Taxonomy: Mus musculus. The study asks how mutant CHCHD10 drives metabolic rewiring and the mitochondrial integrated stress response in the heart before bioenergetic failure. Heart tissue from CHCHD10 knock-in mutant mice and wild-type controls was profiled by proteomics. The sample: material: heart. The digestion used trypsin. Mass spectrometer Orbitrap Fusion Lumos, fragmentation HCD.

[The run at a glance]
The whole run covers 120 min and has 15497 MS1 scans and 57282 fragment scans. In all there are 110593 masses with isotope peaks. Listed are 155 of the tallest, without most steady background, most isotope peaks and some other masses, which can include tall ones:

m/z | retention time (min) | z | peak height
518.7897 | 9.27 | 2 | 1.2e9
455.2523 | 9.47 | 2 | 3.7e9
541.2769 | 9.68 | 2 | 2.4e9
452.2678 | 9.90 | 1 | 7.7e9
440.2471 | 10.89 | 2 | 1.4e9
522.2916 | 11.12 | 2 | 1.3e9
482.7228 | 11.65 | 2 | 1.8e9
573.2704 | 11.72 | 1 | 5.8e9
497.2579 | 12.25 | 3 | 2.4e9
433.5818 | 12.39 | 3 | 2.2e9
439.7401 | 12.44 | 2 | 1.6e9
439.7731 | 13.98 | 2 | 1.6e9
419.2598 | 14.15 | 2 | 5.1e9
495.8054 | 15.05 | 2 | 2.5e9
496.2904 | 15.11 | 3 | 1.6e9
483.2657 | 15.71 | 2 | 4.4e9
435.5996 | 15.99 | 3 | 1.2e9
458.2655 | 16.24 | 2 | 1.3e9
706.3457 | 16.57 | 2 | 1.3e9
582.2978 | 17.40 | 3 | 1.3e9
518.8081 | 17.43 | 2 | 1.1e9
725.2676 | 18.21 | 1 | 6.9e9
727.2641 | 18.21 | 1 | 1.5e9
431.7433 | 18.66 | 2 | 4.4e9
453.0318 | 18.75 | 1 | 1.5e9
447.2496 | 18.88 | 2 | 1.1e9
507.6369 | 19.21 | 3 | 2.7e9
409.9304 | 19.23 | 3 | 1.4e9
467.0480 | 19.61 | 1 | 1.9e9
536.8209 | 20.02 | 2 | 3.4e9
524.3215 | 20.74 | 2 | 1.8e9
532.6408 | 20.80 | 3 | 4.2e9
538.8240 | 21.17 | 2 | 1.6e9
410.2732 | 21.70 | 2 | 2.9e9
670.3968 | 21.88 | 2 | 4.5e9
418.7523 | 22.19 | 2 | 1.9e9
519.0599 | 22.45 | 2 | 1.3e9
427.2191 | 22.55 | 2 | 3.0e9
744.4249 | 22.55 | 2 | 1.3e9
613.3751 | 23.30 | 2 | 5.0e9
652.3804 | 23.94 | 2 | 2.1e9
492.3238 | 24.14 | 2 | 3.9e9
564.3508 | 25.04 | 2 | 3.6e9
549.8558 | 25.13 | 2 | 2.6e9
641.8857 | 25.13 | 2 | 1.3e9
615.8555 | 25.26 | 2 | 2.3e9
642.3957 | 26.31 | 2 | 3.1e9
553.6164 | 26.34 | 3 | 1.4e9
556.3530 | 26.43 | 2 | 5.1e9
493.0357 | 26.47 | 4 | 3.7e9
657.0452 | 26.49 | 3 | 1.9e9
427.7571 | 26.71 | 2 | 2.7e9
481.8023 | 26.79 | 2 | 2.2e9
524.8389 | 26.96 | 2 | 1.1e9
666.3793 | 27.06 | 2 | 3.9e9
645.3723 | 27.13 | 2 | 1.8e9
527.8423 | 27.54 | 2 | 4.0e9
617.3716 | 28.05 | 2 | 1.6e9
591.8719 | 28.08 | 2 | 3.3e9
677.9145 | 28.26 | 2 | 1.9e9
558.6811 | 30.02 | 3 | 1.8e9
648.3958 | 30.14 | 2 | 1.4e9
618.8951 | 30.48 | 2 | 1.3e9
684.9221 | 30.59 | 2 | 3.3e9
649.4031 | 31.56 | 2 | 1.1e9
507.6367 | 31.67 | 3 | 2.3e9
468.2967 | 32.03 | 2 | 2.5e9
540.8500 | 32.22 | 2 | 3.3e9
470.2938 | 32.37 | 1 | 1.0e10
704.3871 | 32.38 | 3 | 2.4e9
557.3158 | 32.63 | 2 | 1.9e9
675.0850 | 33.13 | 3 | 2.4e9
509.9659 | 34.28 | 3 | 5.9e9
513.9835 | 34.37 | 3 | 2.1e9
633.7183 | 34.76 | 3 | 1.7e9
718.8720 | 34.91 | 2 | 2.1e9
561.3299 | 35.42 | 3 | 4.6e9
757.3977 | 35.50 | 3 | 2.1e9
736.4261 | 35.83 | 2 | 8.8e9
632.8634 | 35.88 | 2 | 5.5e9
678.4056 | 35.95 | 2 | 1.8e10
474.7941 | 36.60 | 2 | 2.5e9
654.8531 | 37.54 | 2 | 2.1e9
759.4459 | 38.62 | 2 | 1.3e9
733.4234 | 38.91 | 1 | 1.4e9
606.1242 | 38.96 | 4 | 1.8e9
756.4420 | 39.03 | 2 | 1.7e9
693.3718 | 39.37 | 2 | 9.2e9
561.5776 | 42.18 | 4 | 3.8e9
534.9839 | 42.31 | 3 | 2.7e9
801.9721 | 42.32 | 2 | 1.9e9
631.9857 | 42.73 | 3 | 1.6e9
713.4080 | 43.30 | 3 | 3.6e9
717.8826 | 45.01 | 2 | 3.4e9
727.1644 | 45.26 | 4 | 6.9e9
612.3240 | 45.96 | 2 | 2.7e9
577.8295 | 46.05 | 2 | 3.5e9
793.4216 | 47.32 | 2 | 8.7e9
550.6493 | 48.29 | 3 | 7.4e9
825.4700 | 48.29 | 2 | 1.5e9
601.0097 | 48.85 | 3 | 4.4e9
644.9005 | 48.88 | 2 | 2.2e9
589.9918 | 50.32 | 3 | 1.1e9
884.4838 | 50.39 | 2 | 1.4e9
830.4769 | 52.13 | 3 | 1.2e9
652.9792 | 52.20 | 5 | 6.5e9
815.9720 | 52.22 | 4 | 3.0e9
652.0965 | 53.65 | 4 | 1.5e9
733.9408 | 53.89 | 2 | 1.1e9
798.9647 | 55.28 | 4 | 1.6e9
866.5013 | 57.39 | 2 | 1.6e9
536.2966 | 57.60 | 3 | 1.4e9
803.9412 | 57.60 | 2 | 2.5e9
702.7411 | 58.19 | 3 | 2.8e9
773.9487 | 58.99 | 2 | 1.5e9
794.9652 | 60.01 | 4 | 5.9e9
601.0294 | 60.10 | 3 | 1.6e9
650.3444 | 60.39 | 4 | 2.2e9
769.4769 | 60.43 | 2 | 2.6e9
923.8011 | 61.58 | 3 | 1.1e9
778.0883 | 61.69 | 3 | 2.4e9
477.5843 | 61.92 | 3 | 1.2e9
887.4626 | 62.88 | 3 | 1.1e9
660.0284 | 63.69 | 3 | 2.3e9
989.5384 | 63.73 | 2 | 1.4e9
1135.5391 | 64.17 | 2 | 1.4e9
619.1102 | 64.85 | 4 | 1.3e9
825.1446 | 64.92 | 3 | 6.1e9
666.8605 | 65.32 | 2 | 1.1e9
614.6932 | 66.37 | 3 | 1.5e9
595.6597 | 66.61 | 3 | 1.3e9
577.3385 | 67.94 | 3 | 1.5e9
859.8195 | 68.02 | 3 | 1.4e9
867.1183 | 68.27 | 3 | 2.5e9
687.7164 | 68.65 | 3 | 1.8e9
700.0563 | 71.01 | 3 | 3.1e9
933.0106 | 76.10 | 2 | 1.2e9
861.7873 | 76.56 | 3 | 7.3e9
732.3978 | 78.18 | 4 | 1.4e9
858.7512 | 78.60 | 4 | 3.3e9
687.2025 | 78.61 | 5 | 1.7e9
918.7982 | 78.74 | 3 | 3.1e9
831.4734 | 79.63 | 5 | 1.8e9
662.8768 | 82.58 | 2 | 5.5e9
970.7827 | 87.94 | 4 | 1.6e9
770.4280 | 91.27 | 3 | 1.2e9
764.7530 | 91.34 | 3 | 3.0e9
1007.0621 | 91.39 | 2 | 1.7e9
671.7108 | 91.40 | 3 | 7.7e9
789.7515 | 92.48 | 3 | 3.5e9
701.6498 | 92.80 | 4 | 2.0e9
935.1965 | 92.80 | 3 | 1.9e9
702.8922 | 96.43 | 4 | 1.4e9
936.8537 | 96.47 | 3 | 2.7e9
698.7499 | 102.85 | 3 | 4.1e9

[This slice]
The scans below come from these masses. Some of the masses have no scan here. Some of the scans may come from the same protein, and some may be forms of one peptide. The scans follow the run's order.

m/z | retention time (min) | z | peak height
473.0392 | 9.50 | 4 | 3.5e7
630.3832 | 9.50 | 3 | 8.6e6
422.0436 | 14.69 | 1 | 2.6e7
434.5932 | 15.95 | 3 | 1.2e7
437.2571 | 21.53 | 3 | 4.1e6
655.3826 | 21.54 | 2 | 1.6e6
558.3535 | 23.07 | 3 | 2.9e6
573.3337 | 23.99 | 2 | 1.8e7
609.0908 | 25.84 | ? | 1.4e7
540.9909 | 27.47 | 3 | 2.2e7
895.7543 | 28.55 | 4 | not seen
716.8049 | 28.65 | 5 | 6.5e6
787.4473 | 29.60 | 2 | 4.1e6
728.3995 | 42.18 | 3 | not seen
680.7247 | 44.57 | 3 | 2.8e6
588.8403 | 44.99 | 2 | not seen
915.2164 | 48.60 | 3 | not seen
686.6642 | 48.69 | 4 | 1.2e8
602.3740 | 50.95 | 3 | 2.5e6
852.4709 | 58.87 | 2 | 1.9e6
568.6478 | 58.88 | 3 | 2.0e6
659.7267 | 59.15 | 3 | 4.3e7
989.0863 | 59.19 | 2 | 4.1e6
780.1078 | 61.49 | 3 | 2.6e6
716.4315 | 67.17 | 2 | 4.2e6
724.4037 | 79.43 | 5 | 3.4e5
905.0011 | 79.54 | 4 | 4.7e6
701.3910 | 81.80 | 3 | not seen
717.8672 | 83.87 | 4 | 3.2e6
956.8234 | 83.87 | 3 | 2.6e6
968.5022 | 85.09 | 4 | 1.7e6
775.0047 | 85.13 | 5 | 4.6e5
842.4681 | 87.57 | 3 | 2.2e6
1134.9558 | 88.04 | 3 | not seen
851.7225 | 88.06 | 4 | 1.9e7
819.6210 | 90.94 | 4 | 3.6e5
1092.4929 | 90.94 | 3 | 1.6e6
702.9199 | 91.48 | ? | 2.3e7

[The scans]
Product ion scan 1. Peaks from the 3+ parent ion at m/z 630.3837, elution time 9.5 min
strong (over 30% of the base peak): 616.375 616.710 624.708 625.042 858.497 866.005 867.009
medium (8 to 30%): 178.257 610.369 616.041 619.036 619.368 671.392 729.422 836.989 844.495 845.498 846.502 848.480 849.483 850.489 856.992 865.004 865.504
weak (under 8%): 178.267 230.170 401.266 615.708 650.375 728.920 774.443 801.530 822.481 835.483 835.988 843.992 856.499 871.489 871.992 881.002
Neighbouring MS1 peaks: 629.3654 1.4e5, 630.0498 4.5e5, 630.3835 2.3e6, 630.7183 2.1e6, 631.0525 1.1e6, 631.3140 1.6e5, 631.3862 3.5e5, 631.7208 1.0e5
Peak assignments: 801.530 = y4, 401.266 = y4^2, 774.443 = b4, 671.392 = b9^2, 624.708 = precursor-NH3^3, 625.042 = precursor-NH3^3 iso1
Suggested sequence: [TMTpro]-SRPETGRPRPK[TMTpro] (0.90)
Source protein: Small ribosomal subunit protein eS10 (Rps10, P63325)

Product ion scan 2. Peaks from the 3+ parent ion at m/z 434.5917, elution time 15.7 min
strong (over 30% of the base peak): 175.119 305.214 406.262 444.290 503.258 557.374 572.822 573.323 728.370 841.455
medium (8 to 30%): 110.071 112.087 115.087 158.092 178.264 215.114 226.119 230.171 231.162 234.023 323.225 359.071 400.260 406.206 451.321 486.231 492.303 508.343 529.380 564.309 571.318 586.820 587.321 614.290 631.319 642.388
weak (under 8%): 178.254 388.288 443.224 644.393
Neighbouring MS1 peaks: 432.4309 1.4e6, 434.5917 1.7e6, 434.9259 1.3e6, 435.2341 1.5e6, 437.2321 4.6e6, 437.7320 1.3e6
Peak assignments: 175.119 = y1, 406.206 = y4, 503.258 = y5, 631.319 = y6, 728.370 = y7, 841.455 = y8, 231.162 = b1^2, 400.260 = b4^2, 492.303 = b6^2, 158.092 = y1-NH3, 215.114 = y2-NH3, 486.231 = y5-NH3, 614.290 = y6-NH3, 557.374 = b2-NH3, 226.119 = int. PQ, 112.087 = imm R-NH3, 305.214 = intact tag
Suggested sequence: [TMTpro]-RLPQPSSGR (0.99)
Source protein: NADH dehydrogenase (Ubiquinone) flavoprotein 3 (Ndufv3, Q91WP8)

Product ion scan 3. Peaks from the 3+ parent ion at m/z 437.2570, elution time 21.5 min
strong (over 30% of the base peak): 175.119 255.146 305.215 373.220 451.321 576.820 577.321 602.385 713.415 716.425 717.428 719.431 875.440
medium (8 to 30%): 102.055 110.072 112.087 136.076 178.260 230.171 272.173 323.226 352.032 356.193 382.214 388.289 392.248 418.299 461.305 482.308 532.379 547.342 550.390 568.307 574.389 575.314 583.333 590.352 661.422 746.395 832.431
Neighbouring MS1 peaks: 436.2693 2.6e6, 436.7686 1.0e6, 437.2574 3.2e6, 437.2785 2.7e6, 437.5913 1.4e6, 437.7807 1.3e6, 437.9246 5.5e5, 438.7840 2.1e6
Peak assignments: 175.119 = y1, 373.220 = y3, 382.214 = y6^2, 255.146 = y6^3, 418.299 = b1, 547.342 = b2, 356.193 = y3-NH3, 583.333 = y5-NH3, 746.395 = y6-NH3, 875.440 = y7-NH3, 102.055 = imm E, 112.087 = imm R-NH3, 136.076 = imm Y, 305.215 = intact tag
Suggested sequence: [TMTpro]-IEYARPTR (0.98)
Source protein: Heterogeneous nuclear ribonucleoprotein L-like (Hnrnpll, Q921F4)

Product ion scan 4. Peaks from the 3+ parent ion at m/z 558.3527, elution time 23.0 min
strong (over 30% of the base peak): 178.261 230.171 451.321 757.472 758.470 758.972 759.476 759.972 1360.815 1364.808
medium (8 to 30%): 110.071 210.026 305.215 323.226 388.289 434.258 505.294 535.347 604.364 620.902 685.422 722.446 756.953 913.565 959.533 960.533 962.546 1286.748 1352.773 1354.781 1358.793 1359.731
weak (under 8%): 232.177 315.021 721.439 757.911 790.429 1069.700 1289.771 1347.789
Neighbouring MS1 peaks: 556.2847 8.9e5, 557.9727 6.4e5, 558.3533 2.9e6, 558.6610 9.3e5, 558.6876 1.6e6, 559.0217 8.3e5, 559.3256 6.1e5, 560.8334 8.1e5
Peak assignments: 451.321 = y1, 535.347 = y4^2, 434.258 = b1, 505.294 = b2, 604.364 = b3, 790.429 = b5, 305.215 = intact tag
Suggested sequence: [TMTpro]-EAVGEK[TMTpro]K[TMTpro] (0.90)
Source protein: Mitochondrial inner membrane m-AAA protease component AFG3L2 (Afg3l2, Q8JZQ2)

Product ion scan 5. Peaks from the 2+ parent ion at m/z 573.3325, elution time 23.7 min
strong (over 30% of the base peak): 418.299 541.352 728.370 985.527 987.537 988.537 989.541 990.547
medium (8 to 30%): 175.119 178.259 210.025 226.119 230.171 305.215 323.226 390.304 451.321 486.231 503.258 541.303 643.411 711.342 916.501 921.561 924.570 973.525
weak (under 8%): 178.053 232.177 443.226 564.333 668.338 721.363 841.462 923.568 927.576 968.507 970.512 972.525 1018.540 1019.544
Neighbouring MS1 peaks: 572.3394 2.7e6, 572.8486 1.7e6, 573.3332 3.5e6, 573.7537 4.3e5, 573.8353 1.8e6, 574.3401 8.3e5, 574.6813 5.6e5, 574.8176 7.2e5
Compared with scan 2, this peptide measures about 156.10 Da lighter. Shared peaks include that scan's y1, y5 and y7.
Peak assignments: 175.119 = y1, 503.258 = y5, 728.370 = y7, 418.299 = b1, 643.411 = b3, 486.231 = y5-NH3, 711.342 = y7-NH3, 390.304 = a1, 564.333 = precursor-H2O^2, 305.215 = intact tag
Suggested sequence: [TMTpro]-LPQPSSGR (0.90)
Source protein: NADH dehydrogenase (Ubiquinone) flavoprotein 3 (Ndufv3, Q91WP8)

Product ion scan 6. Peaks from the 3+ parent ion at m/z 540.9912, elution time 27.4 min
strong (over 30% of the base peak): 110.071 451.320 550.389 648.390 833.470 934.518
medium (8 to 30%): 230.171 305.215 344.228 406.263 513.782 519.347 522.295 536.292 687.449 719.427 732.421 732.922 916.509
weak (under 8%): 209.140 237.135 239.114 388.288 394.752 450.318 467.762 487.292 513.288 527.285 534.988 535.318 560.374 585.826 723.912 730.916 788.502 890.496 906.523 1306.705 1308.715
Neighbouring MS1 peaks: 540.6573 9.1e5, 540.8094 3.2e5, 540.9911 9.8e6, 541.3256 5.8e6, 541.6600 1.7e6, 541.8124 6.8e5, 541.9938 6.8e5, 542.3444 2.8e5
Peak assignments: 451.320 = y1, 550.389 = y2, 687.449 = y3, 344.228 = y3^2, 788.502 = y4, 394.752 = y4^2, 487.292 = y6^2, 406.263 = b1, 519.347 = b2, 648.390 = b3, 719.427 = b4, 833.470 = b5, 934.518 = b6, 536.292 = b7^2, 585.826 = b8^2, 916.509 = b6-H2O, 527.285 = b7-H2O^2, 906.523 = a6, 534.988 = precursor-H2O^3, 535.318 = precursor-NH3^3, 209.140 = int. HV-CO, 237.135 = int. HV, 239.114 = int. TH, 110.071 = imm H, 305.215 = intact tag
Suggested sequence: [TMTpro]-TLEANTHVK[TMTpro] (0.99)
Source protein: Tropomodulin-3 (Tmod3, Q9JHJ0)

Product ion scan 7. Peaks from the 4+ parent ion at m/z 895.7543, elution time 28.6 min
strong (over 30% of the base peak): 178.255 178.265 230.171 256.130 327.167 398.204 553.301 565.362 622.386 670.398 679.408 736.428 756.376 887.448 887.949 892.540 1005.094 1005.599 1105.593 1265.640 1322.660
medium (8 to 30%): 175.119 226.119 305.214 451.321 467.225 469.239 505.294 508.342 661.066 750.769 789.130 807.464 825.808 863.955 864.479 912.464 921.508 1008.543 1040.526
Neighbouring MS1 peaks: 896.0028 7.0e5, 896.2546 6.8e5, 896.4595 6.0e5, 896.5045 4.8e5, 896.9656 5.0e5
Peak assignments: 451.321 = y1, 508.342 = y2, 565.362 = y3, 622.386 = y4, 679.408 = y5, 736.428 = y6, 807.464 = y7, 864.479 = y8, 921.508 = y9, 1008.543 = y10, 1105.593 = y11, 553.301 = y11^2, 505.294 = b2, 892.540 = b8^2, 1005.094 = b10^2, 670.398 = b10^3, 750.769 = b13^3, 825.808 = b15^3, 226.119 = int. PQ, 467.225 = int. PQPSG, 305.214 = intact tag, 1005.599 = b10^2 iso1
Suggested sequence: [TMTpro]-EAVGEK[TMTpro]K[TMTpro]EPQPSGPQPSGGAGGGGGK[TMTpro] (0.99)
Source protein: Mitochondrial inner membrane m-AAA protease component AFG3L2 (Afg3l2, Q8JZQ2)

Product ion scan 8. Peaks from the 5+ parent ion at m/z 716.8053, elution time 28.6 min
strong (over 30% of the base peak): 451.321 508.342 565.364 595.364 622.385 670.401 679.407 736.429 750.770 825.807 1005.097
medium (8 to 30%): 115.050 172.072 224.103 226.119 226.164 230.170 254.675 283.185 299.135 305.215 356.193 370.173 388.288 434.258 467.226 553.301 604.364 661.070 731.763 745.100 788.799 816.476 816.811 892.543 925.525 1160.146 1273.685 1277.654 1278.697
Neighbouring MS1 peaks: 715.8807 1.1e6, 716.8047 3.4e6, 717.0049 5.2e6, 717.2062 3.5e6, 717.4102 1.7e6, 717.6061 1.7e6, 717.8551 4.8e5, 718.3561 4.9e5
Same neutral mass as scan 7, in a different charge state and at about the same time. Shared peaks include that scan's b15^3, y1, y2, y3, y4, y5, y6 and y11^2.
Peak assignments: 451.321 = y1, 226.164 = y1^2, 508.342 = y2, 254.675 = y2^2, 565.364 = y3, 283.185 = y3^2, 622.385 = y4, 679.407 = y5, 736.429 = y6, 553.301 = y11^2, 434.258 = b1, 604.364 = b3, 892.543 = b8^2, 595.364 = b8^3, 1005.097 = b10^2, 670.401 = b10^3, 731.763 = b12^3, 750.770 = b13^3, 825.807 = b15^3, 115.050 = int. GG, 172.072 = int. GGG, 226.119 = int. PQ, 299.135 = int. PSGG, 370.173 = int. QPSG, 467.226 = int. PQPSG, 305.215 = intact tag
Suggested sequence: [TMTpro]-EAVGEK[TMTpro]K[TMTpro]EPQPSGPQPSGGAGGGGGK[TMTpro] (0.99)
Source protein: Mitochondrial inner membrane m-AAA protease component AFG3L2 (Afg3l2, Q8JZQ2)

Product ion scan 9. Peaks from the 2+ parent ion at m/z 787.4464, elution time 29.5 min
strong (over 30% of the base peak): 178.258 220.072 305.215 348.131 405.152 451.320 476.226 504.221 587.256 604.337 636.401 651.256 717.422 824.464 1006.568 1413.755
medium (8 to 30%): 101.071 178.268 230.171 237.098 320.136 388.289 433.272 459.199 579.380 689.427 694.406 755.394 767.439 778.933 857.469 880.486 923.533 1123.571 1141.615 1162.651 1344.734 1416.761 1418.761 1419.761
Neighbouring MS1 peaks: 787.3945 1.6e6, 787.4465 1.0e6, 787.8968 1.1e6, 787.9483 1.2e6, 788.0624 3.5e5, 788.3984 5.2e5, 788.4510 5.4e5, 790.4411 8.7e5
Peak assignments: 451.320 = y1, 694.406 = y3, 857.469 = y4, 1141.615 = y7, 433.272 = b1, 604.337 = b3, 717.422 = b4, 880.486 = b5, 1123.571 = b7, 689.427 = a4, 778.933 = precursor-NH3^2, 101.071 = imm Q, 305.215 = intact tag
Suggested sequence: [TMTpro]-QGNIYNEK[TMTpro] (0.99)
Source protein: Cadherin-5 (Cdh5, P55284)

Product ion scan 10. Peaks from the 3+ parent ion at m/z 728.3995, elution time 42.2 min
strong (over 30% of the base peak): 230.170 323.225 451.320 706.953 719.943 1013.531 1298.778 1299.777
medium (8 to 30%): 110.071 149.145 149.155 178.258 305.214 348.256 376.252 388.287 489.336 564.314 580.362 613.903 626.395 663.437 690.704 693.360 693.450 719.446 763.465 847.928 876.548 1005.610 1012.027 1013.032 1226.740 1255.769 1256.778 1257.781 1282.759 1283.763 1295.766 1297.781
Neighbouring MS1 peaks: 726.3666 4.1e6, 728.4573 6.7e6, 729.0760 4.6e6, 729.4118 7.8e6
Peak assignments: 847.928 = y13^2, 376.252 = b1, 489.336 = b2, 626.395 = b3, 348.256 = a1, 110.071 = imm H, 305.214 = intact tag
Suggested sequence: [TMTpro]-ALHQLQRQC[Carbamidomethyl]QQELAR (0.60); alternatively something unlisted (0.40)
Source protein: Tubulin epsilon and delta complex protein 1 (Tedc1, Q3UK37), if the peptide is right

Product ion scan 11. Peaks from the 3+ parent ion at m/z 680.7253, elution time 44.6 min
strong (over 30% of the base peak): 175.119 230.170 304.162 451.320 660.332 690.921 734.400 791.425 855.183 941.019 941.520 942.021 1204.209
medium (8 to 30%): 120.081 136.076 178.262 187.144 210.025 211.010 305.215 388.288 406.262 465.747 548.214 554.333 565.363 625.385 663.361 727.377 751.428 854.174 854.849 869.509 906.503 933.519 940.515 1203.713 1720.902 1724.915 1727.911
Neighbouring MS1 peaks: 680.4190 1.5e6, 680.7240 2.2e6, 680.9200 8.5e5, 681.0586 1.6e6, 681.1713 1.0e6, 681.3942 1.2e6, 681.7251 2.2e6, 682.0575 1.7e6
Peak assignments: 175.119 = y1, 304.162 = y2, 660.332 = y6, 406.262 = b1, 690.921 = b7^2, 933.519 = b12^2, 305.215 = intact tag
Suggested sequence: [TMTpro]-TQSVLK[TMTpro]DVGAEER (0.90)
Source protein: NADH dehydrogenase (Ubiquinone) flavoprotein 3 (Ndufv3, Q91WP8)

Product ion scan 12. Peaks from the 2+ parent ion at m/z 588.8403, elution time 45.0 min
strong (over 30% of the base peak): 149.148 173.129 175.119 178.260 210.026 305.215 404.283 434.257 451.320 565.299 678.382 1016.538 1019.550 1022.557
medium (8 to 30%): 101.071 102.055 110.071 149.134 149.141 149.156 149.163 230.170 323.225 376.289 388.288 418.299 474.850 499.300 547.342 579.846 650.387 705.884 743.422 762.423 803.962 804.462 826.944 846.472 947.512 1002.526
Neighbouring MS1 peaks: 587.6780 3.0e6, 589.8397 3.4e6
Peak assignments: 175.119 = y1, 499.300 = y5, 743.422 = y7, 434.257 = b1, 547.342 = b2, 678.382 = b3, 846.472 = b5, 650.387 = a3, 102.055 = imm E, 305.215 = intact tag
Suggested sequence: [TMTpro]-ELMPAVGR (0.98)
Source protein: Probable E3 ubiquitin-protein ligase HERC4 (Herc4, Q6PAV2)

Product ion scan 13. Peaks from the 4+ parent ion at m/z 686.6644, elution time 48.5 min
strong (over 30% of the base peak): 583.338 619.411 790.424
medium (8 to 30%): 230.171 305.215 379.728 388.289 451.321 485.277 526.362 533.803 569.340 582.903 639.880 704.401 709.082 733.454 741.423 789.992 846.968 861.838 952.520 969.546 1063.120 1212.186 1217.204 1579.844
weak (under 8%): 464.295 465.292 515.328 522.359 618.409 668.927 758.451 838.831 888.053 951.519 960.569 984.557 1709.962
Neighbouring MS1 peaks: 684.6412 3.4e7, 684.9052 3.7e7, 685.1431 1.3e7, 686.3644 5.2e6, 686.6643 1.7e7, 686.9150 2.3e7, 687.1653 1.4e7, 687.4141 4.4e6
Peak assignments: 451.321 = y1, 522.359 = y2, 619.411 = y3, 526.362 = y4^2, 582.903 = y5^2, 668.927 = y7^2, 733.454 = y8^2, 789.992 = y9^2, 888.053 = y11^2, 758.451 = b4, 379.728 = b4^2, 969.546 = b6, 485.277 = b6^2, 533.803 = b7^2, 583.338 = b8^2, 639.880 = b9^2, 704.401 = b10^2, 1579.844 = b12, 790.424 = b12^2, 846.968 = b13^2, 1063.120 = b14^2, 709.082 = b14^3, 515.328 = b2-NH3, 952.520 = b6-NH3, 305.215 = intact tag
Suggested sequence: [TMTpro]-ARPEPNPVIEGDLK[TMTpro]PAK[TMTpro] (0.99)
Source protein: NADH dehydrogenase [ubiquinone] 1 alpha subcomplex subunit 8 (Ndufa8, Q9DCJ5)

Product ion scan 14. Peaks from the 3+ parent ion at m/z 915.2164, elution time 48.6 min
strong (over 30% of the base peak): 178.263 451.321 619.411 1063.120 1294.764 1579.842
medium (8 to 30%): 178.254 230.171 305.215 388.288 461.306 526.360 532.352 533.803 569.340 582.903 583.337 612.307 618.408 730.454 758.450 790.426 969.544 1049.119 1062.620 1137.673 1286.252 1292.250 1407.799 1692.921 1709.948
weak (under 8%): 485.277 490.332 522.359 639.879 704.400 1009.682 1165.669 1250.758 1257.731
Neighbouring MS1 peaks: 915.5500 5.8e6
Same neutral mass as scan 13, at another charge and at about the same time. The peaks in common include that scan's b12, b12^2, b14^2, y1, y2, y3, y4^2 and y5^2.
Peak assignments: 451.321 = y1, 522.359 = y2, 619.411 = y3, 526.360 = y4^2, 582.903 = y5^2, 532.352 = b2, 758.450 = b4, 969.544 = b6, 485.277 = b6^2, 533.803 = b7^2, 1165.669 = b8, 583.337 = b8^2, 639.879 = b9^2, 1407.799 = b10, 704.400 = b10^2, 1579.842 = b12, 790.426 = b12^2, 1692.921 = b13, 1063.120 = b14^2, 1049.119 = y14-H2O^2, 730.454 = a4, 1137.673 = a8, 305.215 = intact tag
Suggested sequence: [TMTpro]-ARPEPNPVIEGDLK[TMTpro]PAK[TMTpro] (0.99)
Source protein: NADH dehydrogenase [ubiquinone] 1 alpha subcomplex subunit 8 (Ndufa8, Q9DCJ5)

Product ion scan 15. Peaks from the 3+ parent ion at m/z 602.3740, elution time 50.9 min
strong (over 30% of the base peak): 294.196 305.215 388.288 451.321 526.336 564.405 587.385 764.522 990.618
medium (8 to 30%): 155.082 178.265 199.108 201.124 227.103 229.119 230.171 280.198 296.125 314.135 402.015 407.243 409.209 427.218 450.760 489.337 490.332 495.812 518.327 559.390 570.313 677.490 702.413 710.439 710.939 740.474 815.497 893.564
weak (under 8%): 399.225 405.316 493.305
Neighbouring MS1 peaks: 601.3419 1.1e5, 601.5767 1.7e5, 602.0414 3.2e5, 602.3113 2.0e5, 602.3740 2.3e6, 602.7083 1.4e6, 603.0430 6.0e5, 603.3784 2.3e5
Peak assignments: 451.321 = y1, 564.405 = y2, 677.490 = y3, 764.522 = y4, 893.564 = y5, 990.618 = y6, 495.812 = y6^2, 740.474 = y8^2, 526.336 = y9^3, 229.119 = b2, 815.497 = b5, 201.124 = a2, 296.125 = int. PES-H2O, 314.135 = int. PES, 427.218 = int. PESI, 587.385 = int. PGK[TMTpro], 702.413 = int. DPGK[TMTpro], 305.215 = intact tag
Suggested sequence: LDPGK[TMTpro]PESILK[TMTpro] (0.99)
Source protein: LRP chaperone MESD (Mesd, Q9ERE7)

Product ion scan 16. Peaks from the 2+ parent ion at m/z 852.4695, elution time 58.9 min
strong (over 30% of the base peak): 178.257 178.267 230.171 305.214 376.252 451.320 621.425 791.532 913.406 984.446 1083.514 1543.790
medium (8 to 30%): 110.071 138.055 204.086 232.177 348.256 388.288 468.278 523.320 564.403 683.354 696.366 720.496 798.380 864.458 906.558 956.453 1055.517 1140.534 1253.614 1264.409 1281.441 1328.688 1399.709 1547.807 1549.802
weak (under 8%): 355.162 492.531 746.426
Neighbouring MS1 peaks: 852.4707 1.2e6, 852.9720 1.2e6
Peak assignments: 451.320 = y1, 564.403 = y2, 621.425 = y3, 720.496 = y4, 791.532 = y5, 906.558 = y6, 1328.688 = y9, 376.252 = b1, 523.320 = b2, 683.354 = b3, 798.380 = b4, 913.406 = b5, 984.446 = b6, 1083.514 = b7, 1140.534 = b8, 1253.614 = b9, 348.256 = a1, 956.453 = a6, 1055.517 = a7, 305.214 = intact tag
Suggested sequence: [TMTpro]-AFC[Carbamidomethyl]DDAVGLK[TMTpro] (0.99)
Source protein: Rap1 GTPase-activating protein 2 (Rap1gap2, Q5SVL6)

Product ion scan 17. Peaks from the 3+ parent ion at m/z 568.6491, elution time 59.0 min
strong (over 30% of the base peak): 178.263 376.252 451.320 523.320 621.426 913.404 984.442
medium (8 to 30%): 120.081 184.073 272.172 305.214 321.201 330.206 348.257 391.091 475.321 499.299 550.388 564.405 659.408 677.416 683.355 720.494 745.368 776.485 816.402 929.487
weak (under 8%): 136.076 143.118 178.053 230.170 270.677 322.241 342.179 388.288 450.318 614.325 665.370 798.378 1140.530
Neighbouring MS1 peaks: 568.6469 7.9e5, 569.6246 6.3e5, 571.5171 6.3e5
Same neutral mass as scan 16, at another charge and at about the same time. Recurring here: scan 16's b4, b5, b6, b8, y1, y2, y3 and y4.
Peak assignments: 451.320 = y1, 564.405 = y2, 621.426 = y3, 720.494 = y4, 376.252 = b1, 523.320 = b2, 683.355 = b3, 798.378 = b4, 913.404 = b5, 984.442 = b6, 1140.530 = b8, 348.257 = a1, 391.091 = int. C[Carbamidomethyl]DD, 120.081 = imm F, 305.214 = intact tag
Suggested sequence: [TMTpro]-AFC[Carbamidomethyl]DDAVGLK[TMTpro] (0.99)
Source protein: Rap1 GTPase-activating protein 2 (Rap1gap2, Q5SVL6)

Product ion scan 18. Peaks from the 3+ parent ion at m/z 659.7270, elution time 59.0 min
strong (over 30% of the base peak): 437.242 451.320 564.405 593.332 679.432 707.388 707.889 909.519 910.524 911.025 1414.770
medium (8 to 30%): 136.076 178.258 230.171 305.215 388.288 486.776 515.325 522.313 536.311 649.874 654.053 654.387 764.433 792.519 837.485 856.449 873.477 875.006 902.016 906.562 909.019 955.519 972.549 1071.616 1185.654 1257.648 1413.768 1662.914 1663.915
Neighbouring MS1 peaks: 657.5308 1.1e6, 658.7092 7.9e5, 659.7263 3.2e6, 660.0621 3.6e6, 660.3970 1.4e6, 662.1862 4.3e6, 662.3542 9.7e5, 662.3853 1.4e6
Peak assignments: 451.320 = y1, 564.405 = y2, 679.432 = y3, 792.519 = y4, 906.562 = y5, 873.477 = b5, 437.242 = b5^2, 972.549 = b6, 486.776 = b6^2, 1071.616 = b7, 536.311 = b7^2, 1185.654 = b8, 593.332 = b8^2, 649.874 = b9^2, 1413.768 = b10, 707.388 = b10^2, 515.325 = b2-NH3, 856.449 = b5-NH3, 955.519 = b6-NH3, 654.053 = precursor-NH3^3, 305.215 = intact tag, 654.387 = precursor-NH3^3 iso1, 707.889 = b10^2 iso1, 1414.770 = b10 iso1
Suggested sequence: [TMTpro]-ARPEDVVNLDLK[TMTpro] (0.99)
Source protein: Beta-parvin (Parvb, Q9ES46)

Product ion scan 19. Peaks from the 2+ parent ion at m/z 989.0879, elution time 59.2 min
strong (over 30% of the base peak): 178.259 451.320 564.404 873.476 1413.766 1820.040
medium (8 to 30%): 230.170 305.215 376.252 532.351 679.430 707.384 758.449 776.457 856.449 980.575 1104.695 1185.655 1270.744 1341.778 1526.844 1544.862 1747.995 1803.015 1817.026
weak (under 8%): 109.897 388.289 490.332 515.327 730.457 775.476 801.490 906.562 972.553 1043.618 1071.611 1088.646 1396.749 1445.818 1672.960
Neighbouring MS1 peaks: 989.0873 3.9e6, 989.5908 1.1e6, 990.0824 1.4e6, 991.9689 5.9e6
Same neutral mass as scan 18, in a different charge state and at about the same time. The peaks in common include scan 18's b7, b8, b10, b10^2, y1, y2, y3 and y5.
Peak assignments: 451.320 = y1, 564.404 = y2, 679.430 = y3, 906.562 = y5, 1104.695 = y7, 1445.818 = y10, 376.252 = b1, 532.351 = b2, 758.449 = b4, 873.476 = b5, 972.553 = b6, 1071.611 = b7, 1185.655 = b8, 1413.766 = b10, 707.384 = b10^2, 1526.844 = b11, 515.327 = b2-NH3, 856.449 = b5-NH3, 1396.749 = b10-NH3, 730.457 = a4, 1043.618 = a7, 980.575 = precursor-NH3^2, 305.215 = intact tag
Suggested sequence: [TMTpro]-ARPEDVVNLDLK[TMTpro] (0.99)
Source protein: Beta-parvin (Parvb, Q9ES46)

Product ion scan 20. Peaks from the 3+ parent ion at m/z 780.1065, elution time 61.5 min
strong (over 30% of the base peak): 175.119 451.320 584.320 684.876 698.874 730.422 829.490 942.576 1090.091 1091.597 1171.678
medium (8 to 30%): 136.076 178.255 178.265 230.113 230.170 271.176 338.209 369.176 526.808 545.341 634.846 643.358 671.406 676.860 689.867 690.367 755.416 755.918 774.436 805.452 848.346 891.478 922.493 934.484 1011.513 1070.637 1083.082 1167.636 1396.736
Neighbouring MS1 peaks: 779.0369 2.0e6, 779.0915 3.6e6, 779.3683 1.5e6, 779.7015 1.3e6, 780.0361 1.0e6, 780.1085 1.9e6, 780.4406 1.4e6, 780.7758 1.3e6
Peak assignments: 175.119 = y1, 545.341 = y5, 730.422 = y7, 829.490 = y8, 942.576 = y9, 1070.637 = y10, 1171.678 = y11, 338.209 = b3^2, 526.808 = b6^2, 1167.636 = b7, 584.320 = b7^2, 634.846 = b8^2, 1396.736 = b9, 698.874 = b9^2, 755.416 = b10^2, 271.176 = y2-NH3, 922.493 = b5-NH3, 689.867 = b9-H2O^2, 690.367 = b9-NH3^2, 774.436 = precursor-NH3^3, 230.113 = int. TQ, 136.076 = imm Y, 755.918 = b10^2 iso1
Suggested sequence: [TMTpro]-VRDTYLDTQIVGQTGVIR (0.99)
Source protein: Transcription elongation factor SPT5 (Supt5h, O55201)

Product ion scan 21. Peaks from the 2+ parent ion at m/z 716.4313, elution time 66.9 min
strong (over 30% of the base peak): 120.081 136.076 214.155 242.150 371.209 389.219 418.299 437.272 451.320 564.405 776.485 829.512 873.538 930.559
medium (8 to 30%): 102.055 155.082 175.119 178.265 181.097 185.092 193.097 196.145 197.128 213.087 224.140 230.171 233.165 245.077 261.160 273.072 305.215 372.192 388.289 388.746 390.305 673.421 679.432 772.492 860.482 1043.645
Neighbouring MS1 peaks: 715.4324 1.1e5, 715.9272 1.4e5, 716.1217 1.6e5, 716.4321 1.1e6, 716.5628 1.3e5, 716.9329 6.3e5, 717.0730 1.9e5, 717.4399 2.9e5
Peak assignments: 451.320 = y1, 564.405 = y2, 679.432 = y3, 776.485 = y4, 873.538 = y5, 437.272 = y5^2, 930.559 = y6, 1043.645 = y7, 242.150 = b2, 389.219 = b3, 224.140 = b2-H2O, 371.209 = b3-H2O, 372.192 = b3-NH3, 214.155 = a2, 155.082 = int. GP, 185.092 = int. PD-CO, 213.087 = int. PD, 233.165 = int. IF-CO, 261.160 = int. IF, 120.081 = imm F, 305.215 = intact tag
Suggested sequence: QIFIGPPDIK[TMTpro] (0.99)
Source protein: Mitochondrial inner membrane m-AAA protease component AFG3L2 (Afg3l2, Q8JZQ2)

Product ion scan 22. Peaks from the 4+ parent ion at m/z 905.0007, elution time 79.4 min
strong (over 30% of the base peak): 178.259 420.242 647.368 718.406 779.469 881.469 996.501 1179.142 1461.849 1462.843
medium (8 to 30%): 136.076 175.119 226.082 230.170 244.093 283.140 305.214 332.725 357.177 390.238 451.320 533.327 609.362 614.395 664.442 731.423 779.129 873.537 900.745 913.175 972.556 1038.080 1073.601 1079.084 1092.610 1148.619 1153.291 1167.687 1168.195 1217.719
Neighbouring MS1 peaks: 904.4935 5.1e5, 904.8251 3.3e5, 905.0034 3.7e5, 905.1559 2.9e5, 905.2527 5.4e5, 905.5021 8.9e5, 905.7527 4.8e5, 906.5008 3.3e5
Peak assignments: 175.119 = y1, 664.442 = y3, 332.725 = y3^2, 779.469 = y4, 390.238 = y4^2, 1217.719 = y8, 609.362 = y8^2, 1461.849 = y10, 731.423 = y10^2, 1167.687 = y15^2, 420.242 = b1, 533.327 = b2, 647.368 = b3, 718.406 = b4, 881.469 = b5, 996.501 = b6, 900.745 = precursor-NH3^4, 873.537 = int. PTEK[TMTpro]L, 136.076 = imm Y, 305.214 = intact tag, 1168.195 = y15^2 iso1, 1462.843 = y10 iso1
Suggested sequence: [TMTpro]-DINAYN[Deamidated]GETPTEK[TMTpro]LPFPIIDDK[TMTpro]GR (0.95)
Source protein: Peroxiredoxin-6 (Prdx6, O08709)

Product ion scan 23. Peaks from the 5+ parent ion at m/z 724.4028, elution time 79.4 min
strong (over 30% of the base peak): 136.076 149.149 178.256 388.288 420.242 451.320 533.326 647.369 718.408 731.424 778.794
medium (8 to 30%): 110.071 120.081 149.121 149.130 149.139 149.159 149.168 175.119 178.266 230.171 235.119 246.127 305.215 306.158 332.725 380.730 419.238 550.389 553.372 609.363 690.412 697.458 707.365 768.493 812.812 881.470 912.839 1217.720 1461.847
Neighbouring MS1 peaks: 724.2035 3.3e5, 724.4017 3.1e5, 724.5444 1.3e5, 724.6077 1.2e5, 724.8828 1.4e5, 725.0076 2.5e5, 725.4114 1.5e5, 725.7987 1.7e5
Peak assignments: 175.119 = y1, 332.725 = y3^2, 1217.720 = y8, 609.363 = y8^2, 1461.847 = y10, 731.424 = y10^2, 778.794 = y15^3, 912.839 = y19^3, 420.242 = b1, 533.326 = b2, 647.369 = b3, 718.408 = b4, 881.470 = b5, 690.412 = a4, 120.081 = imm F, 136.076 = imm Y, 305.215 = intact tag
Suggested sequence: [TMTpro]-DINAYN[Deamidated]GETPTEK[TMTpro]LPFPIIDDK[TMTpro]GR at M+1 (0.70); alternatively [TMTpro]-DINAYNGETPTEK[TMTpro]LPFPIIDDK[TMTpro]GR at M+2 (0.15)
Deamidation and a 13C precursor both add about 1 Da.
Source protein: Peroxiredoxin-6 (Prdx6, O08709)

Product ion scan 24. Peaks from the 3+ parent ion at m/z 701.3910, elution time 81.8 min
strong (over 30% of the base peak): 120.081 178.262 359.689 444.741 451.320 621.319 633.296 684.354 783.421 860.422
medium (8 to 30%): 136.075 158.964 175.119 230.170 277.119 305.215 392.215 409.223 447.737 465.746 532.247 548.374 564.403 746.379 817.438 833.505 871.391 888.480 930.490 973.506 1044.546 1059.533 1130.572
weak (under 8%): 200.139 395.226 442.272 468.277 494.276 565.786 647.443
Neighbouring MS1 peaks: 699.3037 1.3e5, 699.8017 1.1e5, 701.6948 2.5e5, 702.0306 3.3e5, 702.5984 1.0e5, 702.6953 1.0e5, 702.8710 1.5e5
Peak assignments: 451.320 = y1, 564.403 = y2, 621.319 = b3, 817.438 = b5, 888.480 = b6, 647.443 = y3-CH4SO, 833.505 = y5-CH4SO, 120.081 = imm F, 305.215 = intact tag
Suggested sequence: [TMTpro]-SNDPVAVAFADM[Oxidation]LK[TMTpro] (0.90)
Source protein: Tropomodulin-3 (Tmod3, Q9JHJ0)
Looks chimeric with: [TMTpro]-YSEVFEAINITNNER, 3+, precursor 701.70. Ions: 175.119 = y1, 532.247 = y4, 633.296 = y5, 684.354 = b3, 746.379 = y6, 783.421 = b4, 860.422 = y7, 930.490 = b5, 973.506 = y8, 1044.546 = y9, 1059.533 = b6, 1130.572 = b7

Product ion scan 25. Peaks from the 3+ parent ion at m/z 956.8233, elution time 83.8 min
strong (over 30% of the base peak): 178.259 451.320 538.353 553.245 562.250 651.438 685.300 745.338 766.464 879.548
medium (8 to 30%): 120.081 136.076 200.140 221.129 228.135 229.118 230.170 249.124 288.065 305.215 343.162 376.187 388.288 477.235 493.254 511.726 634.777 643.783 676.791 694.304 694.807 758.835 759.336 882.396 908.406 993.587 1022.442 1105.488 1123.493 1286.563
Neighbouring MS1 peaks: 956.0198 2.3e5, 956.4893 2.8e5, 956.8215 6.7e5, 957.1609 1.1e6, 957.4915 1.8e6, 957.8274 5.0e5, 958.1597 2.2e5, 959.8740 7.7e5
Peak assignments: 451.320 = y1, 538.353 = y2, 651.438 = y3, 766.464 = y4, 879.548 = y5, 993.587 = y6, 228.135 = b2, 493.254 = b4, 745.338 = b6, 908.406 = b7, 1022.442 = b8, 511.726 = b8^2, 1123.493 = b9, 562.250 = b9^2, 1286.563 = b10, 643.783 = b10^2, 694.304 = b11^2, 1105.488 = b9-H2O, 553.245 = b9-H2O^2, 634.777 = b10-H2O^2, 685.300 = b11-H2O^2, 758.835 = b12-H2O^2, 200.140 = a2, 221.129 = int. TF-CO, 229.118 = int. LD, 249.124 = int. TF, 343.162 = int. DLN, 376.187 = int. FLD, 477.235 = int. TFLD, 120.081 = imm F, 136.076 = imm Y, 305.215 = intact tag, 694.807 = b11^2 iso1, 759.336 = b12-H2O^2 iso1
Suggested sequence: NLQHHDYNTYTFLDLNLDLSK[TMTpro] (0.99)
Source protein: NADH dehydrogenase (Ubiquinone) flavoprotein 3 (Ndufv3, Q91WP8)

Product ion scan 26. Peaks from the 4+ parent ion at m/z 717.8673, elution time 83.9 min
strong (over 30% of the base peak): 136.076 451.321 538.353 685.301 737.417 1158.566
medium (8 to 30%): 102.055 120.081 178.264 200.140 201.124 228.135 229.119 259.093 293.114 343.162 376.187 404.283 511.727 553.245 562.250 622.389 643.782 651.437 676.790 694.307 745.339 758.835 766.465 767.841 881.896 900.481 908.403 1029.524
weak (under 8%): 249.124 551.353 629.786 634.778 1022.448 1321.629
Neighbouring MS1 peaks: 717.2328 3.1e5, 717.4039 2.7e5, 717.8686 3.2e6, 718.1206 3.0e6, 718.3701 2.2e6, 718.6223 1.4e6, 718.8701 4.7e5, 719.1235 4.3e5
The same neutral mass as scan 25, in a different charge state and at about the same time. Recurring here: scan 25's b8^2, b9^2, b10^2, b11^2, y1, y2, y3 and y4.
Peak assignments: 451.321 = y1, 538.353 = y2, 651.437 = y3, 766.465 = y4, 228.135 = b2, 745.339 = b6, 908.403 = b7, 1022.448 = b8, 511.727 = b8^2, 562.250 = b9^2, 643.782 = b10^2, 694.307 = b11^2, 767.841 = b12^2, 881.896 = b14^2, 553.245 = b9-H2O^2, 634.778 = b10-H2O^2, 685.301 = b11-H2O^2, 758.835 = b12-H2O^2, 200.140 = a2, 201.124 = int. LS, 229.119 = int. LD, 249.124 = int. TF, 343.162 = int. DLN, 376.187 = int. FLD, 120.081 = imm F, 136.076 = imm Y
Suggested sequence: NLQHHDYNTYTFLDLNLDLSK[TMTpro] (0.99)
Source protein: NADH dehydrogenase (Ubiquinone) flavoprotein 3 (Ndufv3, Q91WP8)

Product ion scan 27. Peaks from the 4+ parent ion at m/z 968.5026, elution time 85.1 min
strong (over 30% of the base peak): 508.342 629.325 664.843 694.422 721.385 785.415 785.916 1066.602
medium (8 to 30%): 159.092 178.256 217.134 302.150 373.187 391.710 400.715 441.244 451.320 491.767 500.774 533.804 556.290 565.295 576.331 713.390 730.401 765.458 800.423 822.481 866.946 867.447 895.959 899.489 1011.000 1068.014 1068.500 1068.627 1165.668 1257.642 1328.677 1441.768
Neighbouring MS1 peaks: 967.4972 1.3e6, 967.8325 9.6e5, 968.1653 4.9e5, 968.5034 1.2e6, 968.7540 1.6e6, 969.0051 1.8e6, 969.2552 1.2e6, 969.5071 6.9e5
Peak assignments: 451.320 = y1, 508.342 = y2, 694.422 = y3, 765.458 = y4, 822.481 = y5, 1066.602 = y7, 533.804 = y7^2, 1165.668 = y8, 576.331 = b3, 713.390 = b4, 800.423 = b5, 400.715 = b5^2, 899.489 = b6, 500.774 = b7^2, 565.295 = b8^2, 1257.642 = b9, 629.325 = b9^2, 1328.677 = b10, 664.843 = b10^2, 1441.768 = b11, 721.385 = b11^2, 785.415 = b12^2, 866.946 = b13^2, 1068.014 = b17^2, 391.710 = b5-H2O^2, 441.244 = b6-H2O^2, 491.767 = b7-H2O^2, 556.290 = b8-H2O^2, 302.150 = int. PFG, 373.187 = int. PFGA, 159.092 = imm W, 785.916 = b12^2 iso1, 867.447 = b13^2 iso1
Suggested sequence: [TMTpro]-EAAHSVTEQAIQYGTEDNSTAVVVPFGAWGK[TMTpro] (0.99)
Source protein: Protein phosphatase Mn(2+)-dependent 1K (Ppm1k, Q8BXN7)

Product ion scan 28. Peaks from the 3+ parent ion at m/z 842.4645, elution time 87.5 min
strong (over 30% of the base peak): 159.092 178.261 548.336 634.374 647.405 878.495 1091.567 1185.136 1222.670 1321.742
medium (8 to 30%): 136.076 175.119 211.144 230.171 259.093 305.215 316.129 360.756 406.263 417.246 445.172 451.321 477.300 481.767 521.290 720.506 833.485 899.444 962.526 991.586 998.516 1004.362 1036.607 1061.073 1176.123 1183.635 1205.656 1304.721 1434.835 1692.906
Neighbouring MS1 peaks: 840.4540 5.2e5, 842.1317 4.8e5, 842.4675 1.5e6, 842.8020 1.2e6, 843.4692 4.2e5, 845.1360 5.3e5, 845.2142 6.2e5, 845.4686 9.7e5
Peak assignments: 175.119 = y1, 720.506 = y3, 360.756 = y3^2, 1036.607 = y6, 1222.670 = y8, 1321.742 = y9, 1434.835 = y10, 1692.906 = y12, 406.263 = b1, 477.300 = b2, 548.336 = b3, 647.405 = b4, 833.485 = b5, 962.526 = b6, 1091.567 = b7, 1304.721 = y9-NH3, 259.093 = int. EE, 316.129 = int. WE, 445.172 = int. WEE, 159.092 = imm W, 305.215 = intact tag
Suggested sequence: [TMTpro]-TAAVWEEIVGESNDK[TMTpro]LR (0.99)
Source protein: Nucleoporin SEH1 (Seh1l, Q8R2U0)

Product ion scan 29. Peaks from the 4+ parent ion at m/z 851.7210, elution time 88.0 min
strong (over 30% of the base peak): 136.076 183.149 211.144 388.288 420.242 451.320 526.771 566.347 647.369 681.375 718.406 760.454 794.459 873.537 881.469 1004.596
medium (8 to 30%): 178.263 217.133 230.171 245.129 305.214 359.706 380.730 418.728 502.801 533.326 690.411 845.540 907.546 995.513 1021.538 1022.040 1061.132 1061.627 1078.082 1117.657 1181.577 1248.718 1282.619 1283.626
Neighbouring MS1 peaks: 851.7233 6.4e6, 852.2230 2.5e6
Peak assignments: 451.320 = y1, 566.347 = y2, 681.375 = y3, 794.459 = y4, 907.546 = y5, 1004.596 = y6, 502.801 = y6^2, 1248.718 = y8, 1061.132 = y13^2, 420.242 = b1, 533.326 = b2, 647.369 = b3, 718.406 = b4, 881.469 = b5, 995.513 = b6, 1181.577 = b8, 1282.619 = b9, 1021.538 = b13^2, 1078.082 = b14^2, 690.411 = a4, 183.149 = int. LP-CO, 211.144 = int. LP, 217.133 = int. PF-CO, 245.129 = int. PF, 760.454 = int. PTEK[TMTpro], 873.537 = int. PTEK[TMTpro]L, 136.076 = imm Y, 305.214 = intact tag, 1022.040 = b13^2 iso1, 1061.627 = y13^2 iso1, 1283.626 = b9 iso1
Suggested sequence: [TMTpro]-DINAYNGETPTEK[TMTpro]LPFPIIDDK[TMTpro] at M+1 (0.99)
Source protein: Peroxiredoxin-6 (Prdx6, O08709)

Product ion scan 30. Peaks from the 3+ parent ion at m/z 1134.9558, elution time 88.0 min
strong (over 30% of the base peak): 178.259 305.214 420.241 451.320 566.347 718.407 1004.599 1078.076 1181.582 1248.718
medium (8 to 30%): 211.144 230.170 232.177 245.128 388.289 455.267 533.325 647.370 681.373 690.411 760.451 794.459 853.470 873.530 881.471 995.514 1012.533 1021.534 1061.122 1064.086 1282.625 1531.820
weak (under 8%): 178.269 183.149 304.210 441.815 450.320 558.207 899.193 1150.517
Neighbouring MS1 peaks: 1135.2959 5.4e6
Relative to scan 22, the neutral mass is about 214.13 Da lighter. The peaks in common include that scan's b1, b2, b3, b4 and b5.
Peak assignments: 451.320 = y1, 566.347 = y2, 681.373 = y3, 794.459 = y4, 1004.599 = y6, 1248.718 = y8, 1061.122 = y13^2, 420.241 = b1, 533.325 = b2, 647.370 = b3, 718.407 = b4, 881.471 = b5, 995.514 = b6, 1181.582 = b8, 1282.625 = b9, 1021.534 = b13^2, 1078.076 = b14^2, 1012.533 = b13-H2O^2, 690.411 = a4, 853.470 = a5, 183.149 = int. LP-CO, 211.144 = int. LP, 245.128 = int. PF, 455.267 = int. LPFP, 760.451 = int. PTEK[TMTpro], 305.214 = intact tag
Suggested sequence: [TMTpro]-DINAYNGETPTEK[TMTpro]LPFPIIDDK[TMTpro] (0.99)
Source protein: Peroxiredoxin-6 (Prdx6, O08709)

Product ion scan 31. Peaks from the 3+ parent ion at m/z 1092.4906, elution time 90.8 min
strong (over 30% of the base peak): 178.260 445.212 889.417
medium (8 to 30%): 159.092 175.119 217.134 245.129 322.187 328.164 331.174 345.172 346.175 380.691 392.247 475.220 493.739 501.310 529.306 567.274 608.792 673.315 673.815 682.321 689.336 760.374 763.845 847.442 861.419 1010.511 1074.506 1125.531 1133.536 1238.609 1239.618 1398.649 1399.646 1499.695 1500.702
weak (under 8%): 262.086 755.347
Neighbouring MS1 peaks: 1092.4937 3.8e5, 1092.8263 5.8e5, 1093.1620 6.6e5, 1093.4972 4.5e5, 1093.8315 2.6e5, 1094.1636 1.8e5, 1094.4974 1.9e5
Peak assignments: 175.119 = y1, 322.187 = y2, 1074.506 = y8, 392.247 = b1, 529.306 = b2, 689.336 = b3, 345.172 = b3^2, 760.374 = b4, 380.691 = b4^2, 889.417 = b5, 445.212 = b5^2, 493.739 = b6^2, 1133.536 = b7, 567.274 = b7^2, 682.321 = b9^2, 763.845 = b10^2, 847.442 = y7-CH4SO, 1010.511 = y8-CH4SO, 1125.531 = y9-CH4SO, 1398.649 = y11-CH4SO, 1499.695 = y12-CH4SO, 608.792 = b8-H2O^2, 673.315 = b9-H2O^2, 501.310 = a2, 861.419 = a5, 217.134 = int. PF-CO, 245.129 = int. PF, 262.086 = int. TC[Carbamidomethyl], 328.164 = int. PFT-H2O, 346.175 = int. PFT, 475.220 = int. EPFT, 159.092 = imm W, 673.815 = b9-H2O^2 iso1, 1399.646 = y11-CH4SO iso1, 1500.702 = y12-CH4SO iso1
Suggested sequence: [TMTpro]-SHC[Carbamidomethyl]AEPFTEYWTC[Carbamidomethyl]LDYSNM[Oxidation]QLFR (0.99)
Source protein: NADH dehydrogenase [ubiquinone] 1 alpha subcomplex subunit 8 (Ndufa8, Q9DCJ5)

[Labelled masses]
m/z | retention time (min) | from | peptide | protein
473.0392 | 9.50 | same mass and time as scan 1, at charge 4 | [TMTpro]-SRPETGRPRPK[TMTpro] | Rps10
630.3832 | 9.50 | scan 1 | [TMTpro]-SRPETGRPRPK[TMTpro] | Rps10
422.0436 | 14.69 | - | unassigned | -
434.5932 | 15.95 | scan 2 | [TMTpro]-RLPQPSSGR | Ndufv3
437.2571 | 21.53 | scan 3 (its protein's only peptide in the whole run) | [TMTpro]-IEYARPTR | Hnrnpll (rests on one peptide)
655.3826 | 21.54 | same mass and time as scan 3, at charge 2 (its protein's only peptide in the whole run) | [TMTpro]-IEYARPTR | Hnrnpll (rests on one peptide)
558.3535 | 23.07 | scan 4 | [TMTpro]-EAVGEK[TMTpro]K[TMTpro] | Afg3l2
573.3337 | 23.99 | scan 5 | [TMTpro]-LPQPSSGR | Ndufv3
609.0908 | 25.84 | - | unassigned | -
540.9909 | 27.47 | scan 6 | [TMTpro]-TLEANTHVK[TMTpro] | Tmod3
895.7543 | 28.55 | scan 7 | [TMTpro]-EAVGEK[TMTpro]K[TMTpro]EPQPSGPQPSGGAGGGGGK[TMTpro] | Afg3l2
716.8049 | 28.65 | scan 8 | [TMTpro]-EAVGEK[TMTpro]K[TMTpro]EPQPSGPQPSGGAGGGGGK[TMTpro] | Afg3l2
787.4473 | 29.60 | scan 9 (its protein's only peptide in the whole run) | [TMTpro]-QGNIYNEK[TMTpro] | Cdh5 (rests on one peptide)
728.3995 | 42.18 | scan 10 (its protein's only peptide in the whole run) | [TMTpro]-ALHQLQRQC[Carbamidomethyl]QQELAR (uncertain) | Tedc1, if the peptide is right (rests on one peptide)
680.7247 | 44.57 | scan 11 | [TMTpro]-TQSVLK[TMTpro]DVGAEER | Ndufv3
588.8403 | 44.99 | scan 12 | [TMTpro]-ELMPAVGR | Herc4
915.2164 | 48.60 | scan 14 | [TMTpro]-ARPEPNPVIEGDLK[TMTpro]PAK[TMTpro] | Ndufa8
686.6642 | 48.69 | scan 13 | [TMTpro]-ARPEPNPVIEGDLK[TMTpro]PAK[TMTpro] | Ndufa8
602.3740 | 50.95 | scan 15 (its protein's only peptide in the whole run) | LDPGK[TMTpro]PESILK[TMTpro] | Mesd (rests on one peptide)
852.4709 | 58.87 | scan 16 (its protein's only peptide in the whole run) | [TMTpro]-AFC[Carbamidomethyl]DDAVGLK[TMTpro] | Rap1gap2 (rests on one peptide)
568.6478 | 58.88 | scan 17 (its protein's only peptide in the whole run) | [TMTpro]-AFC[Carbamidomethyl]DDAVGLK[TMTpro] | Rap1gap2 (rests on one peptide)
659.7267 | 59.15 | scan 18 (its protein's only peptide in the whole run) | [TMTpro]-ARPEDVVNLDLK[TMTpro] | Parvb (rests on one peptide)
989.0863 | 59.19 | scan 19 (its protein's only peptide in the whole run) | [TMTpro]-ARPEDVVNLDLK[TMTpro] | Parvb (rests on one peptide)
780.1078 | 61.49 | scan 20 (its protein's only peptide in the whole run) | [TMTpro]-VRDTYLDTQIVGQTGVIR | Supt5h (rests on one peptide)
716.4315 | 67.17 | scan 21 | QIFIGPPDIK[TMTpro] | Afg3l2
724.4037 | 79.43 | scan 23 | [TMTpro]-DINAYN[Deamidated]GETPTEK[TMTpro]LPFPIIDDK[TMTpro]GR at M+1 (uncertain) | Prdx6
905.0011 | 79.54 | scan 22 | [TMTpro]-DINAYN[Deamidated]GETPTEK[TMTpro]LPFPIIDDK[TMTpro]GR | Prdx6
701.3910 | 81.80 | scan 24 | [TMTpro]-SNDPVAVAFADM[Oxidation]LK[TMTpro] | Tmod3
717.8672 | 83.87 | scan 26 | NLQHHDYNTYTFLDLNLDLSK[TMTpro] | Ndufv3
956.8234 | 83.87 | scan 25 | NLQHHDYNTYTFLDLNLDLSK[TMTpro] | Ndufv3
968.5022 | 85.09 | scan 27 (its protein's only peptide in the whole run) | [TMTpro]-EAAHSVTEQAIQYGTEDNSTAVVVPFGAWGK[TMTpro] | Ppm1k (rests on one peptide)
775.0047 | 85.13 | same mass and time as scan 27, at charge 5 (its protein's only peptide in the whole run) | [TMTpro]-EAAHSVTEQAIQYGTEDNSTAVVVPFGAWGK[TMTpro] | Ppm1k (rests on one peptide)
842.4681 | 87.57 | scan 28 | [TMTpro]-TAAVWEEIVGESNDK[TMTpro]LR | Seh1l
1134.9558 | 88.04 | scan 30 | [TMTpro]-DINAYNGETPTEK[TMTpro]LPFPIIDDK[TMTpro] | Prdx6
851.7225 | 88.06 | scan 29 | [TMTpro]-DINAYNGETPTEK[TMTpro]LPFPIIDDK[TMTpro] at M+1 | Prdx6
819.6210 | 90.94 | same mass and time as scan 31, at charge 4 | [TMTpro]-SHC[Carbamidomethyl]AEPFTEYWTC[Carbamidomethyl]LDYSNM[Oxidation]QLFR | Ndufa8
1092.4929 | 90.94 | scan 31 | [TMTpro]-SHC[Carbamidomethyl]AEPFTEYWTC[Carbamidomethyl]LDYSNM[Oxidation]QLFR | Ndufa8
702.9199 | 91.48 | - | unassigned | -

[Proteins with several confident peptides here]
- Scans 2, 5, 11, 25 and 26: 4 peptides of NADH dehydrogenase (Ubiquinone) flavoprotein 3 (Ndufv3, Q91WP8). These scans cover residues 52-64, 434-454 and 456-464 of its 469 residues.
- Scans 4, 7, 8 and 21: 3 peptides of Mitochondrial inner membrane m-AAA protease component AFG3L2 (Afg3l2, Q8JZQ2). These scans cover residues 91-116 and 471-480 of its 802 residues.
- Scans 6 and 24: 2 peptides of Tropomodulin-3 (Tmod3, Q9JHJ0). These scans cover residues 222-230 and 239-252 of its 352 residues.
- Scans 13, 14 and 31: 2 peptides of NADH dehydrogenase [ubiquinone] 1 alpha subcomplex subunit 8 (Ndufa8, Q9DCJ5). These scans cover residues 76-98 and 146-162 of its 172 residues.
- Scans 22, 23, 29 and 30: 2 peptides of Peroxiredoxin-6 (Prdx6, O08709). These scans cover residues 85-108 of its 224 residues.